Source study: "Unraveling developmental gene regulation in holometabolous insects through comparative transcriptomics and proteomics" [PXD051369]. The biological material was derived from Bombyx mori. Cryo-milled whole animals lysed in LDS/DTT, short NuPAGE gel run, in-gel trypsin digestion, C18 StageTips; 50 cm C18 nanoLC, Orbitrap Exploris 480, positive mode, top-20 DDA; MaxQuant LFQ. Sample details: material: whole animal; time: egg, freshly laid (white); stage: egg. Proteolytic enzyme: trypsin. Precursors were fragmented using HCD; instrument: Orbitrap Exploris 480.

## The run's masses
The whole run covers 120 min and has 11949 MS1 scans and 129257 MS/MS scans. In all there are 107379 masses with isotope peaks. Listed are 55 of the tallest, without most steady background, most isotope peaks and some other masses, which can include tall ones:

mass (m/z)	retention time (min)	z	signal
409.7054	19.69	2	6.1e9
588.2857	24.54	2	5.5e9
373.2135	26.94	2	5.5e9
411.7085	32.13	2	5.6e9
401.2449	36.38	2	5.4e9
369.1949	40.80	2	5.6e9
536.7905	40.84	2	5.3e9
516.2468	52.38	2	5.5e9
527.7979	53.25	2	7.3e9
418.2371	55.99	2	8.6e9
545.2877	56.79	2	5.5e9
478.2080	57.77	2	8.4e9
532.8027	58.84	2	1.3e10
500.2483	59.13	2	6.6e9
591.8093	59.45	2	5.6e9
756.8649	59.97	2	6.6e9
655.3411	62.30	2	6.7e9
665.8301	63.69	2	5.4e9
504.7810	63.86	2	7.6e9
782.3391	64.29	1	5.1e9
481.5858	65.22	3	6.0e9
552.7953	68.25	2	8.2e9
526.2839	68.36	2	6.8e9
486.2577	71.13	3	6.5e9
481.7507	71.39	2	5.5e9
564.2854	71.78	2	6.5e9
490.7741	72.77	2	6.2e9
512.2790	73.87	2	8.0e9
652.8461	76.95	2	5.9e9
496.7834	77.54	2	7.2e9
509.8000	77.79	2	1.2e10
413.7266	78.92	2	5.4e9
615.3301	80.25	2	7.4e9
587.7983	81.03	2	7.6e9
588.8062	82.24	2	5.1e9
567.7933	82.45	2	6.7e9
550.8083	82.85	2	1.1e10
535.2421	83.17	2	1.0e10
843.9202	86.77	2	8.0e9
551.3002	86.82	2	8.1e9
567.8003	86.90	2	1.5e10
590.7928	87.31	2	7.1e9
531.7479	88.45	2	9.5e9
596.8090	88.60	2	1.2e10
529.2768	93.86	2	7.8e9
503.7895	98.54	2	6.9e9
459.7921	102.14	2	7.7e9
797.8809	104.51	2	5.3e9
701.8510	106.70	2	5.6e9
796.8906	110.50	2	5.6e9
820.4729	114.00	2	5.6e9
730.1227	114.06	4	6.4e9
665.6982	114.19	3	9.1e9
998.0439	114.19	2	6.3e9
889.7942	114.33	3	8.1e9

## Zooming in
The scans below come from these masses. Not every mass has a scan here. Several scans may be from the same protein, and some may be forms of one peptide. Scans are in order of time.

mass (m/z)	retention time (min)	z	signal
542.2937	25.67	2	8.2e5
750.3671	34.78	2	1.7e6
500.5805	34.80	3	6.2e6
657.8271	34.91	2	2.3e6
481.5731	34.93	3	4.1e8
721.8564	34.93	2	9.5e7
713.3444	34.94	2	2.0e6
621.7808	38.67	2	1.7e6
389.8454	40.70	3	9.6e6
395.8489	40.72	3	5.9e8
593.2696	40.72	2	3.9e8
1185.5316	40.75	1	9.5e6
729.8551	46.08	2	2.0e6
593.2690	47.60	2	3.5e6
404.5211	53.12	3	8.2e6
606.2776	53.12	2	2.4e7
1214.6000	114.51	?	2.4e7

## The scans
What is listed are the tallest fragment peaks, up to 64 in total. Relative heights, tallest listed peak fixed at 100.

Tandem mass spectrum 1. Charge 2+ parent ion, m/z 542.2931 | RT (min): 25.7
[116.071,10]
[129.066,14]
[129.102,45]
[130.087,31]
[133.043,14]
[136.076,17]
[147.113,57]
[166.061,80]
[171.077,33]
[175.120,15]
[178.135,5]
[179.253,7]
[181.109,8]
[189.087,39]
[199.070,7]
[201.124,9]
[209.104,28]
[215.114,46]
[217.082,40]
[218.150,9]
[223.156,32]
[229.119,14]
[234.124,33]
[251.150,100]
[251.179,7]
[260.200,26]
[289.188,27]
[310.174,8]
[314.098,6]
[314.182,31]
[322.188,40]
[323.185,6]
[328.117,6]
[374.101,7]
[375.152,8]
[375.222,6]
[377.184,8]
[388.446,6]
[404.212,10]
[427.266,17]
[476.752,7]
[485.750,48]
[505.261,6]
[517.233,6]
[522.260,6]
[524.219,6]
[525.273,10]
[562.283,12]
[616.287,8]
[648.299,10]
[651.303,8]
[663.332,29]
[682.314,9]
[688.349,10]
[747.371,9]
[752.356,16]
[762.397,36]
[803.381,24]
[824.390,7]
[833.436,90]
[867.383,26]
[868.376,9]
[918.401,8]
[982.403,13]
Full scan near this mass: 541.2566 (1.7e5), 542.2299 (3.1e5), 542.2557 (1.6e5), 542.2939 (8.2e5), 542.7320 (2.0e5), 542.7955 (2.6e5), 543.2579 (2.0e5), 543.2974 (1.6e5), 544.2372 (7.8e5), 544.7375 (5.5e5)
Peak labels: 129.102 -> y1-H2O; 130.087 -> y1-NH3; 147.113 -> y1; 181.109 -> HA-CO internal; 189.087 -> TD-CO internal; 199.070 -> TD-H2O internal; 201.124 -> y2-NH3; 209.104 -> HA internal; 217.082 -> TD internal; 218.150 -> y2; 223.156 -> a2; 251.150 -> b2; 289.188 -> y3; 322.188 -> b3; 375.152 -> TGTD internal; 404.212 -> y4; 476.752 -> y10-H2O++; 485.750 -> y10++; 505.261 -> y5; 562.283 -> y6; 663.332 -> y7; 762.397 -> y8; 833.436 -> y9
Possible sequences:
1. IHAVTGTDAAK (confidence 99%)

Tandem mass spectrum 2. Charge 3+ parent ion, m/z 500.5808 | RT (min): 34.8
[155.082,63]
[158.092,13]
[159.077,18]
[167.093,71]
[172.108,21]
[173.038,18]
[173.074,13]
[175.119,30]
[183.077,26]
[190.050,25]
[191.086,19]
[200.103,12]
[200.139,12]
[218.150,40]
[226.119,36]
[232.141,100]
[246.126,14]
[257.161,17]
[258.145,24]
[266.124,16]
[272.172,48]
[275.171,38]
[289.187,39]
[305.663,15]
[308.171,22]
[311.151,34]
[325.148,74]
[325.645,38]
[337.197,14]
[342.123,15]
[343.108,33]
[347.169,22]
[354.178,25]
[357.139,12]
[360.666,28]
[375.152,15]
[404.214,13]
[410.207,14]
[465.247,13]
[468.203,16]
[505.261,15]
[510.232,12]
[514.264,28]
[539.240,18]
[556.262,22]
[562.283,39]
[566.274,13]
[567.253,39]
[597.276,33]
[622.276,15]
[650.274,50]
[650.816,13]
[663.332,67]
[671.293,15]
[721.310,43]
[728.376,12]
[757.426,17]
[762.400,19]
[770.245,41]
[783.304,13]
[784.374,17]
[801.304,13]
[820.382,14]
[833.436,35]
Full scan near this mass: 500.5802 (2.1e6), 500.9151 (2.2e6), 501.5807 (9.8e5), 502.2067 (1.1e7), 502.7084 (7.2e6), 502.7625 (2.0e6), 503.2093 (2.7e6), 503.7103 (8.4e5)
Compared with scan 1, this peptide measures about 416.15 Da heavier. Recurring here: scan 1's y2, y3, y4, y5, y6, y7, y8 and y9.
Peak labels: 159.077 -> TG internal; 172.108 -> a2; 183.077 -> b2-NH3; 200.103 -> b2; 200.139 -> y2-H2O; 218.150 -> y2; 258.145 -> VTG internal; 266.124 -> H(+57.02)A internal; 289.187 -> y3; 308.171 -> IH(+57.02) internal; 325.148 -> b5-H2O++; 342.123 -> b3-H2O; 343.108 -> b3-NH3; 360.666 -> b6-H2O++; 375.152 -> TGTD internal; 404.214 -> y4; 468.203 -> C(+57.02)IH(+57.02) internal; 505.261 -> y5; 514.264 -> y10++; 539.240 -> AC(+57.02)IH(+57.02) internal; 562.283 -> y6; 597.276 -> b11-H2O++; 650.274 -> b5-NH3; 650.816 -> y12++; 663.332 -> y7; 721.310 -> b6-NH3; 762.400 -> y8; 820.382 -> b7-NH3; 833.436 -> y9
Possible sequences:
1. QAC(+57.02)IH(+57.02)AVTGTDAAK (confidence 90%)

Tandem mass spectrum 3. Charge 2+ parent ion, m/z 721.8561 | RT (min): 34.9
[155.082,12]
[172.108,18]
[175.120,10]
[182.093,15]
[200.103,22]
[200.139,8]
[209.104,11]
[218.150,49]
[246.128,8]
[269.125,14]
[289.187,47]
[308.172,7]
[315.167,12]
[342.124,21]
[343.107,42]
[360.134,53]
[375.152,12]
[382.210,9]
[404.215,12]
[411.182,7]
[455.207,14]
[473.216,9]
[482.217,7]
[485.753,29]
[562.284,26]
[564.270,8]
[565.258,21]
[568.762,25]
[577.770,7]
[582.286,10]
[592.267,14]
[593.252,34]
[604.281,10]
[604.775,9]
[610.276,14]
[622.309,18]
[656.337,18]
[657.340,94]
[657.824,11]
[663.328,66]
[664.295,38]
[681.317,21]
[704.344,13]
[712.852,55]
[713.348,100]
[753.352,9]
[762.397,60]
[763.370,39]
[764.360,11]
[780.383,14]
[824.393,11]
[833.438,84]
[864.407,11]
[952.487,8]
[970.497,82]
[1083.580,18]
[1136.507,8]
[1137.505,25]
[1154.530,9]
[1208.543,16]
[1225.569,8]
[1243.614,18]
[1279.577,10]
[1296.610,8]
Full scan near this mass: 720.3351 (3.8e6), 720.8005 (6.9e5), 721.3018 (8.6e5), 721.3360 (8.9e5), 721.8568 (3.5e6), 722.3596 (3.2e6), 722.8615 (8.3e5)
Compared with scan 2, this peptide measures about 57.02 Da lighter. Shared peaks include that scan's b2, y2, y3, y4, y6, y7, y8 and y9. Moved by the same mass, divided by the ion's charge: scan 2's y10++ to 485.753, y12++ to 622.309.
Peak labels: 172.108 -> a2; 182.093 -> b2-H2O; 200.103 -> b2; 200.139 -> y2-H2O; 209.104 -> HA internal; 218.150 -> y2; 289.187 -> y3; 308.172 -> HAV internal; 342.124 -> b3-H2O; 343.107 -> b3-NH3; 360.134 -> b3; 375.152 -> TGTD internal; 404.215 -> y4; 411.182 -> C(+57.02)IH internal; 455.207 -> b4-H2O; 473.216 -> b4; 482.217 -> AC(+57.02)IH internal; 485.753 -> y10++; 562.284 -> y6; 568.762 -> b11-H2O++; 577.770 -> b11++; 582.286 -> a5; 592.267 -> b5-H2O; 593.252 -> b5-NH3; 604.281 -> b12-H2O++; 604.775 -> b12-NH3++; 610.276 -> b5; 622.309 -> y12++; 657.824 -> y13++; 663.328 -> y7; 681.317 -> b6; 712.852 -> precursor-H2O++; 713.348 -> precursor-NH3++; 762.397 -> y8; 780.383 -> b7; 833.438 -> y9; 864.407 -> b8-NH3; 952.487 -> y10-H2O; 970.497 -> y10; 1083.580 -> y11; 1136.507 -> b11-H2O; 1137.505 -> b11-NH3; 1154.530 -> b11; 1208.543 -> b12-NH3; 1225.569 -> b12; 1243.614 -> y12; 1279.577 -> b13-NH3; 1296.610 -> b13
Possible sequences:
1. QAC(+57.02)IHAVTGTDAAK (confidence 99%)

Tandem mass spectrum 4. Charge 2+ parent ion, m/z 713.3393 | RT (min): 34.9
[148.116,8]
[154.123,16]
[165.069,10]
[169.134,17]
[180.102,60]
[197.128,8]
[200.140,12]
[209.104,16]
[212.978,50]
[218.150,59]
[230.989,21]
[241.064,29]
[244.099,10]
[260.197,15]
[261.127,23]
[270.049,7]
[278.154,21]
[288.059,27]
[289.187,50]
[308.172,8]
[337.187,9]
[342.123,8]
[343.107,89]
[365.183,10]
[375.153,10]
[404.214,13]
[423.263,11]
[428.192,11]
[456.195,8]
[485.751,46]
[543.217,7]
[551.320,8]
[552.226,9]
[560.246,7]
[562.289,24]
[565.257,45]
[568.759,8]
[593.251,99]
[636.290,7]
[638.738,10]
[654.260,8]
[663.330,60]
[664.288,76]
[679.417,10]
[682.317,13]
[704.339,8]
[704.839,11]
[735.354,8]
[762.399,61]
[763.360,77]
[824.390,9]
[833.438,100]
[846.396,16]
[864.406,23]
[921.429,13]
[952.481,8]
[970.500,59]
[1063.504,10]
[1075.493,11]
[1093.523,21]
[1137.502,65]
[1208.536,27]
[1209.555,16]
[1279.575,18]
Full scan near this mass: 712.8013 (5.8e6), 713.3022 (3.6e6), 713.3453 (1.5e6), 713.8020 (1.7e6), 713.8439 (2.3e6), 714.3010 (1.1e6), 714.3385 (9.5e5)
Against scan 3, the neutral mass is about 17.03 Da lighter. Shared peaks include scan 3's y3, y4, y6, y7, y8, y9, y10 and y10++. Moved by the same mass: scan 3's b3 to 343.107, b5 to 593.251, b6 to 664.288, b7 to 763.360, b11 to 1137.502.
Peak labels: 200.140 -> y2-H2O; 209.104 -> HA internal; 218.150 -> y2; 289.187 -> y3; 308.172 -> HAV internal; 343.107 -> b3; 375.153 -> TGTD internal; 404.214 -> y4; 456.195 -> b4; 485.751 -> y10++; 560.246 -> b11-H2O++; 562.289 -> y6; 565.257 -> a5; 593.251 -> b5; 636.290 -> a6; 663.330 -> y7; 664.288 -> b6; 704.339 -> precursor-H2O++; 704.839 -> precursor-H2O++ iso1; 762.399 -> y8; 763.360 -> b7; 833.438 -> y9; 846.396 -> b8-H2O; 864.406 -> b8; 921.429 -> b9; 952.481 -> y10-H2O; 970.500 -> y10; 1137.502 -> b11; 1208.536 -> b12; 1279.575 -> b13
Possible sequences:
1. (-17.03)-QAC(+57.02)IHAVTGTDAAK (confidence 90%)

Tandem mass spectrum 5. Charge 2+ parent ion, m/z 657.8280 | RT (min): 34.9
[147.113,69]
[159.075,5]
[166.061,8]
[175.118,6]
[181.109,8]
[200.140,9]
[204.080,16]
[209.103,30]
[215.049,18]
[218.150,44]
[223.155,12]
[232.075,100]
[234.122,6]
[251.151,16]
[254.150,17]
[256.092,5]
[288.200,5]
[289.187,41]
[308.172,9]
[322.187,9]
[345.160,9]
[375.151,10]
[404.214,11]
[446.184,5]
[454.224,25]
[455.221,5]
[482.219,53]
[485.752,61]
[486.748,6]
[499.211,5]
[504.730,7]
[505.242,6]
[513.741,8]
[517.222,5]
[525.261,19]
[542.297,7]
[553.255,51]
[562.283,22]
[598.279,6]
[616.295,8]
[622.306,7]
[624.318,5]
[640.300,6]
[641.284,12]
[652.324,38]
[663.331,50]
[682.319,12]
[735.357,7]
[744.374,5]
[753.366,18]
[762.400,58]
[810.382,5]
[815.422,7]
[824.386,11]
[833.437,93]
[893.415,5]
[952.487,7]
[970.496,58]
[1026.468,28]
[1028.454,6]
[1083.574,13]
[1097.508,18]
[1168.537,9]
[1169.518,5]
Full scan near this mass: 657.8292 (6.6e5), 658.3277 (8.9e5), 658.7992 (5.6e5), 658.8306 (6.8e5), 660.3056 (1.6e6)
Against scan 3, this peptide measures about 128.06 Da lighter. The two peak together, so the shorter may have broken off the longer in the ion source. Shared peaks include that scan's y6, y7, y8, y9, y10, y10++, y11 and y12++. Moved by the same mass: that scan's b3 to 232.075 (b2 here), b4 to 345.160 (b3 here), b5 to 482.219 (b4 here), b6 to 553.255 (b5 here), b7 to 652.324 (b6 here).
Peak labels: 147.113 -> y1; 159.075 -> TG internal; 181.109 -> HA-CO internal; 200.140 -> y2-H2O; 204.080 -> a2; 209.103 -> HA internal; 218.150 -> y2; 223.155 -> IH-CO internal; 232.075 -> b2; 251.151 -> IH internal; 289.187 -> y3; 308.172 -> HAV internal; 322.187 -> IHA internal; 345.160 -> b3; 375.151 -> TGTD internal; 404.214 -> y4; 454.224 -> a4; 482.219 -> b4; 485.752 -> y10++; 504.730 -> b10-H2O++; 513.741 -> b10++; 525.261 -> a5; 542.297 -> y11++; 553.255 -> b5; 562.283 -> y6; 622.306 -> y12++; 652.324 -> b6; 663.331 -> y7; 735.357 -> b7-H2O; 753.366 -> b7; 762.400 -> y8; 815.422 -> y9-H2O; 833.437 -> y9; 952.487 -> y10-H2O; 970.496 -> y10; 1026.468 -> b10; 1083.574 -> y11; 1097.508 -> b11; 1168.537 -> b12
Possible sequences:
1. AC(+57.02)IHAVTGTDAAK (confidence 99%)

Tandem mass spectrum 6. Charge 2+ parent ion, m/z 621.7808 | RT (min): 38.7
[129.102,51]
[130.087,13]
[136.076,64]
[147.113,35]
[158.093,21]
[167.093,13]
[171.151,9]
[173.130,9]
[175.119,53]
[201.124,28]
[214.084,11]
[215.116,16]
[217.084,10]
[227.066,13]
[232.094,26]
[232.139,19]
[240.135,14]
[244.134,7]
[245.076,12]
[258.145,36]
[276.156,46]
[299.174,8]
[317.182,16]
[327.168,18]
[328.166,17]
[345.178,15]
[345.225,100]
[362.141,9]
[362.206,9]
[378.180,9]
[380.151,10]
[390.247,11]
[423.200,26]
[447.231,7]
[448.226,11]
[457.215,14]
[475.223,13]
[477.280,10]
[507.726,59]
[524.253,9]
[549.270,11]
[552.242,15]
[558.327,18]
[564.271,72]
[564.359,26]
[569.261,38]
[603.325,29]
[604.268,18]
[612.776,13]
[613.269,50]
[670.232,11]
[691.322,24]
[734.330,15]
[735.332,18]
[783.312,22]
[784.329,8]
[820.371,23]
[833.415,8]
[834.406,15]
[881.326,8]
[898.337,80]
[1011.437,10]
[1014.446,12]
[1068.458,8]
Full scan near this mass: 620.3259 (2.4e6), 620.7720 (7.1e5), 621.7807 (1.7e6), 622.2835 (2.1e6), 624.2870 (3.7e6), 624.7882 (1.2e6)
Peak labels: 158.093 -> y1-NH3; 175.119 -> y1; 201.124 -> a2; 215.116 -> y2-NH3; 232.139 -> y2; 345.225 -> y3; 423.200 -> b3; 507.726 -> y8++; 552.242 -> b4; 564.271 -> y9++; 612.776 -> precursor-H2O++; 613.269 -> precursor-NH3++; 691.322 -> y6; 783.312 -> b6; 820.371 -> y7; 898.337 -> b7; 1011.437 -> b8; 1014.446 -> y8; 1068.458 -> b9
Possible sequences:
1. DLH(+57.02)EAC(+57.02)DLGR (confidence 90%)

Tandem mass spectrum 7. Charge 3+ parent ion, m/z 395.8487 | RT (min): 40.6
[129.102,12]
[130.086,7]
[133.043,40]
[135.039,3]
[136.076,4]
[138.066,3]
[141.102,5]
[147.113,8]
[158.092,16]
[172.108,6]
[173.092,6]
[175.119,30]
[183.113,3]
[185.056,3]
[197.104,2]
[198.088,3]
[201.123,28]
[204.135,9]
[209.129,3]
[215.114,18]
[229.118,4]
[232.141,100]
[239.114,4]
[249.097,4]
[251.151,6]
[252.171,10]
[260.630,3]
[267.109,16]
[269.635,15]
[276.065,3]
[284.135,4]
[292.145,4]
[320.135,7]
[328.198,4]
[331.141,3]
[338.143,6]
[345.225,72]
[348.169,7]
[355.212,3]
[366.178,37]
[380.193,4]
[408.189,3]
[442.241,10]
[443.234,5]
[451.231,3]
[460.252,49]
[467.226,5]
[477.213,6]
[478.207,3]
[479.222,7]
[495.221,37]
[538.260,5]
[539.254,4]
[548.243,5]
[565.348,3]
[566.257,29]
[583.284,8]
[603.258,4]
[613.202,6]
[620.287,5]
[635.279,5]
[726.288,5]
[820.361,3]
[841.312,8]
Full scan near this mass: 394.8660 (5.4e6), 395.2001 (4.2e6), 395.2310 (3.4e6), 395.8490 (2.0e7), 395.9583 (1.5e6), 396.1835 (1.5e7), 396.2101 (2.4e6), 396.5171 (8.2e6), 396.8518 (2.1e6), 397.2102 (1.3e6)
Relative to scan 6, this peptide measures about 57.02 Da lighter. The peaks in common include that scan's y1, y2, y3 and y7. Moved by the same mass: that scan's b3 to 366.178, b4 to 495.221, b6 to 726.288, b7 to 841.312.
Peak labels: 133.043 -> imm(C(cam)); 158.092 -> y1-NH3; 175.119 -> y1; 201.123 -> a2; 215.114 -> y2-NH3; 229.118 -> b2; 232.141 -> y2; 239.114 -> HE-CO internal; 249.097 -> HE-H2O internal; 251.151 -> LH internal; 267.109 -> HE internal; 276.065 -> C(+57.02)D internal; 328.198 -> y3-NH3; 345.225 -> y3; 348.169 -> b3-H2O; 366.178 -> b3; 380.193 -> LHE internal; 442.241 -> y4-H2O; 451.231 -> LHEA internal; 460.252 -> y4; 467.226 -> a4; 477.213 -> b4-H2O; 495.221 -> b4; 538.260 -> a5; 548.243 -> b5-H2O; 566.257 -> b5; 603.258 -> y5-NH3; 620.287 -> y5; 726.288 -> b6; 820.361 -> y7; 841.312 -> b7
Possible sequences:
1. DLHEAC(+57.02)DLGR (confidence 99%)

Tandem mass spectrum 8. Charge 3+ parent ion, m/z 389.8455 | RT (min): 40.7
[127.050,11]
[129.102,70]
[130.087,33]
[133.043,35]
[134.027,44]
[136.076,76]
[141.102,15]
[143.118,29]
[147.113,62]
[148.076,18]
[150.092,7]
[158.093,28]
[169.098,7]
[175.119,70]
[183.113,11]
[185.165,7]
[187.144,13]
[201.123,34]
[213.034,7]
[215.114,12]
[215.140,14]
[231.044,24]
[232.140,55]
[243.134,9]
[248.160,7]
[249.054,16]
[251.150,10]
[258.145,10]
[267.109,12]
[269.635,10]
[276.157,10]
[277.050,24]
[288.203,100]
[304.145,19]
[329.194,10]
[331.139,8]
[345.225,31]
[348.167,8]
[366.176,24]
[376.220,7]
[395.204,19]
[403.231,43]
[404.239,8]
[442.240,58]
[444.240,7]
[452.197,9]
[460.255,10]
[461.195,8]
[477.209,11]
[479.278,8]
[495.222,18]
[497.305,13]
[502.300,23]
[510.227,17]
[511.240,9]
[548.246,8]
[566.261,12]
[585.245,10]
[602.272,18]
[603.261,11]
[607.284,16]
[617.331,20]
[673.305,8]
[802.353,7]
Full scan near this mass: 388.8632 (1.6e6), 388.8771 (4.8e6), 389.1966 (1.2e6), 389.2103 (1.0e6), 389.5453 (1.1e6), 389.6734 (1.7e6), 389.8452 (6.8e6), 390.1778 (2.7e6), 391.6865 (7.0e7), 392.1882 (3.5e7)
Compared with scan 7, the neutral mass is about 18.01 Da lighter. Recurring here: that scan's b3, b4, b5, y1, y2 and y3. Moved by the same mass: scan 7's y4 to 442.240, y5 to 602.272, y7 to 802.353.
Peak labels: 133.043 -> imm(C(cam)); 158.093 -> y1-NH3; 175.119 -> y1; 201.123 -> a2; 215.114 -> y2-NH3; 232.140 -> y2; 345.225 -> y3; 348.167 -> b3-H2O; 366.176 -> b3; 442.240 -> y4; 477.209 -> b4-H2O; 495.222 -> b4; 548.246 -> b5-H2O; 566.261 -> b5; 585.245 -> y5-NH3; 602.272 -> y5; 673.305 -> y6; 802.353 -> y7
Possible sequences:
1. DLHEAC(+57.02)D(-18.01)LGR (confidence 90%)

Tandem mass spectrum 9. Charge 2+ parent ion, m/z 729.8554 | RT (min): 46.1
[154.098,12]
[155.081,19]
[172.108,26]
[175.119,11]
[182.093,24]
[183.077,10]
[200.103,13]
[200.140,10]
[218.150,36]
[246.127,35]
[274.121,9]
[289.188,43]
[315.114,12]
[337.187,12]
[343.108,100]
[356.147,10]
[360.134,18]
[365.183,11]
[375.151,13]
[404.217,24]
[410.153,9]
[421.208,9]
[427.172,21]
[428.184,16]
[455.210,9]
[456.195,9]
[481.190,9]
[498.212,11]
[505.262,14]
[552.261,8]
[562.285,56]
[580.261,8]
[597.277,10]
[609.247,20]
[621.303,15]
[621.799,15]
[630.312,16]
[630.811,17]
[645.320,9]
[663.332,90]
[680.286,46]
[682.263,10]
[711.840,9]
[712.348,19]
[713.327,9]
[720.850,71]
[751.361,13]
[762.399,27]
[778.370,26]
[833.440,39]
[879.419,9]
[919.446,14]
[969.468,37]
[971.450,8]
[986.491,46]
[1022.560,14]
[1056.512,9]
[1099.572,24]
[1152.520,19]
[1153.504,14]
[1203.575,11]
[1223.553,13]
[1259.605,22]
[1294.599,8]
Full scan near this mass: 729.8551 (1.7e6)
Against scan 3, the neutral mass is about 16.00 Da heavier. Recurring here: that scan's b3, y2, y3, y4, y6, y7, y8 and y9. Shifted by that mass, divided by the ion's charge: that scan's y10 to 986.491, y11 to 1099.572, y12 to 1259.605, y12++ to 630.312.
Peak labels: 172.108 -> a2; 182.093 -> b2-H2O; 183.077 -> b2-NH3; 200.103 -> b2; 200.140 -> y2-H2O; 218.150 -> y2; 246.127 -> C(+57.02)I-CO internal; 274.121 -> C(+57.02)I internal; 289.188 -> y3; 343.108 -> b3-NH3; 360.134 -> b3; 375.151 -> TGTD internal; 404.217 -> y4; 455.210 -> b4-H2O; 456.195 -> b4-NH3; 498.212 -> AC(+57.02)IH(+15.99) internal; 505.262 -> y5; 562.285 -> y6; 609.247 -> b5-NH3; 621.303 -> y12-H2O++; 621.799 -> y12-NH3++; 630.312 -> y12++; 630.811 -> y12++ iso1; 645.320 -> y7-H2O; 663.332 -> y7; 680.286 -> b6-NH3; 720.850 -> precursor-H2O++; 762.399 -> y8; 778.370 -> b7-H2O; 833.440 -> y9; 879.419 -> b8-H2O; 969.468 -> y10-NH3; 986.491 -> y10; 1099.572 -> y11; 1152.520 -> b11-H2O; 1153.504 -> b11-NH3; 1223.553 -> b12-H2O; 1259.605 -> y12
Possible sequences:
1. QAC(+57.02)IH(+15.99)AVTGTDAAK (confidence 90%)

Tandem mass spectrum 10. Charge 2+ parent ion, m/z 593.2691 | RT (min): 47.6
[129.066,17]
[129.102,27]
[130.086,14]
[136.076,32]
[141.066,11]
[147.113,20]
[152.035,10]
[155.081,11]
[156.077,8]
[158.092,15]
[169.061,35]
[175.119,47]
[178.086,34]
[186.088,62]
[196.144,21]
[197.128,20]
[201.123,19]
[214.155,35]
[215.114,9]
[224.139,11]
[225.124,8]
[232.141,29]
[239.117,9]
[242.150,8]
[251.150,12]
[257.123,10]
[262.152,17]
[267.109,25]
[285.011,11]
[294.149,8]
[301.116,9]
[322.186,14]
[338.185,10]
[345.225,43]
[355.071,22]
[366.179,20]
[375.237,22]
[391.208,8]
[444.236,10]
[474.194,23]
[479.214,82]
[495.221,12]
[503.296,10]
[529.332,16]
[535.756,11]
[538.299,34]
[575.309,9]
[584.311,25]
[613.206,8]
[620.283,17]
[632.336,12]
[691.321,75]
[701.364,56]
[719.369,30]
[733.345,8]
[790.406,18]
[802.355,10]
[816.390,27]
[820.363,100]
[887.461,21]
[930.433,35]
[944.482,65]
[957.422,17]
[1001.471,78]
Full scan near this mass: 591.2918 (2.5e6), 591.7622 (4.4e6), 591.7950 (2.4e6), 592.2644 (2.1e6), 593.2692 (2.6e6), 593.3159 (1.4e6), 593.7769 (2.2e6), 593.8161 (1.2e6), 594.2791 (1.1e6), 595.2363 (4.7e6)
The same neutral mass as scan 7, at another charge, but 7 min later. Shared peaks include scan 7's b3, b4, y1, y2, y3, y5 and y7.
Peak labels: 158.092 -> y1-NH3; 175.119 -> y1; 201.123 -> a2; 215.114 -> y2-NH3; 232.141 -> y2; 338.185 -> a3; 345.225 -> y3; 366.179 -> b3; 479.214 -> y8++; 495.221 -> b4; 535.756 -> y9++; 620.283 -> y5; 691.321 -> y6; 802.355 -> y7-H2O; 820.363 -> y7; 957.422 -> y8
Possible sequences:
1. DLHEAC(+57.02)DLGR (confidence 99%)
Probably co-isolated: GQANDYYLSR, 2+, precursor 593.78. Ions: 186.088 -> b2; 257.123 -> b3; 262.152 -> y2; 375.237 -> y3; 538.299 -> y4; 701.364 -> y5; 816.390 -> y6; 930.433 -> y7; 1001.471 -> y8

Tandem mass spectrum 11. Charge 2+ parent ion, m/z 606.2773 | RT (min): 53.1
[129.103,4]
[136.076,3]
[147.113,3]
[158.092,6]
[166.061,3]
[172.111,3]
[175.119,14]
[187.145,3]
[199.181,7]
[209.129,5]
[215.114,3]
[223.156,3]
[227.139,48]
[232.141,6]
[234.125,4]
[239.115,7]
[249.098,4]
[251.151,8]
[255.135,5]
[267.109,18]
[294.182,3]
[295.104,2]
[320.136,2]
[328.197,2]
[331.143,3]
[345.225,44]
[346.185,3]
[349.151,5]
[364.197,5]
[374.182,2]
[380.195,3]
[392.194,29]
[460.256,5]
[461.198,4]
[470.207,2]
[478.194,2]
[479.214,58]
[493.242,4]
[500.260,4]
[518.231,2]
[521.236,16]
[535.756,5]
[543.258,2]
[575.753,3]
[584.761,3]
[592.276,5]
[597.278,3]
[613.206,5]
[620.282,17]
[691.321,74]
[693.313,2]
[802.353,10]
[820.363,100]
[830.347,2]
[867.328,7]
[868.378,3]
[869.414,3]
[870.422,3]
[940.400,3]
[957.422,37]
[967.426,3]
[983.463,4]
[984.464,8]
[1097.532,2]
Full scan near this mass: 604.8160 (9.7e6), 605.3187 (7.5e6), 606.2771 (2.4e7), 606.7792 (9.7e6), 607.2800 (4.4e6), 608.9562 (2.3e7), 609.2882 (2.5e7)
Compared with scan 7, the neutral mass is about 26.02 Da heavier. Recurring here: scan 7's y1, y2, y3, y4, y5 and y7. Moved by the same mass: scan 7's b2 to 255.135, b3 to 392.194, b4 to 521.236, b5 to 592.276, b7 to 867.328.
Peak labels: 158.092 -> y1-NH3; 175.119 -> y1; 215.114 -> y2-NH3; 223.156 -> LH-CO internal; 227.139 -> a2; 232.141 -> y2; 239.115 -> HE-CO internal; 249.098 -> HE-H2O internal; 251.151 -> LH internal; 255.135 -> b2; 267.109 -> HE internal; 328.197 -> y3-NH3; 345.225 -> y3; 364.197 -> a3; 374.182 -> b3-H2O; 380.195 -> LHE internal; 392.194 -> b3; 460.256 -> y4; 470.207 -> y8-H2O++; 479.214 -> y8++; 493.242 -> a4; 521.236 -> b4; 535.756 -> y9++; 592.276 -> b5; 597.278 -> precursor-H2O++; 620.282 -> y5; 691.321 -> y6; 802.353 -> y7-H2O; 820.363 -> y7; 867.328 -> b7; 940.400 -> y8-NH3; 957.422 -> y8
Possible sequences:
1. (+26.02)-DLHEAC(+57.02)DLGR (confidence 90%)

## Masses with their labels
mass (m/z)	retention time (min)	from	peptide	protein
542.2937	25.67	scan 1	IHAVTGTDAAK	I
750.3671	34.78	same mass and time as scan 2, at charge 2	QAC(+57.02)IH(+57.02)AVTGTDAAK	I
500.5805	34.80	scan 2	QAC(+57.02)IH(+57.02)AVTGTDAAK	I
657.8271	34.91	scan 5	AC(+57.02)IHAVTGTDAAK	I
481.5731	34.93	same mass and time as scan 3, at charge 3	QAC(+57.02)IHAVTGTDAAK	I
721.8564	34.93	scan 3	QAC(+57.02)IHAVTGTDAAK	I
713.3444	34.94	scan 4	(-17.03)-QAC(+57.02)IHAVTGTDAAK	I
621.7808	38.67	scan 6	DLH(+57.02)EAC(+57.02)DLGR	I
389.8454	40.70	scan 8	DLHEAC(+57.02)D(-18.01)LGR	I
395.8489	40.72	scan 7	DLHEAC(+57.02)DLGR	I
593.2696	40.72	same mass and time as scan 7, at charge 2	DLHEAC(+57.02)DLGR	I
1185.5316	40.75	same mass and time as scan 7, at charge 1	DLHEAC(+57.02)DLGR	I
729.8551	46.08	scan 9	QAC(+57.02)IH(+15.99)AVTGTDAAK	I
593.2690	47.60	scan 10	DLHEAC(+57.02)DLGR	I
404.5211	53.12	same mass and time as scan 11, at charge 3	(+26.02)-DLHEAC(+57.02)DLGR	I
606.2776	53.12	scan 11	(+26.02)-DLHEAC(+57.02)DLGR	I
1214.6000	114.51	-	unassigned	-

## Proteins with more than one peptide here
- Scans 1, 2, 3, 4, 5, 6, 7, 8, 9, 10 and 11: 4 peptides of Apolipophorin protein (I, G1UIS8). These scans cover residues 2955-2978 of its 3317 residues.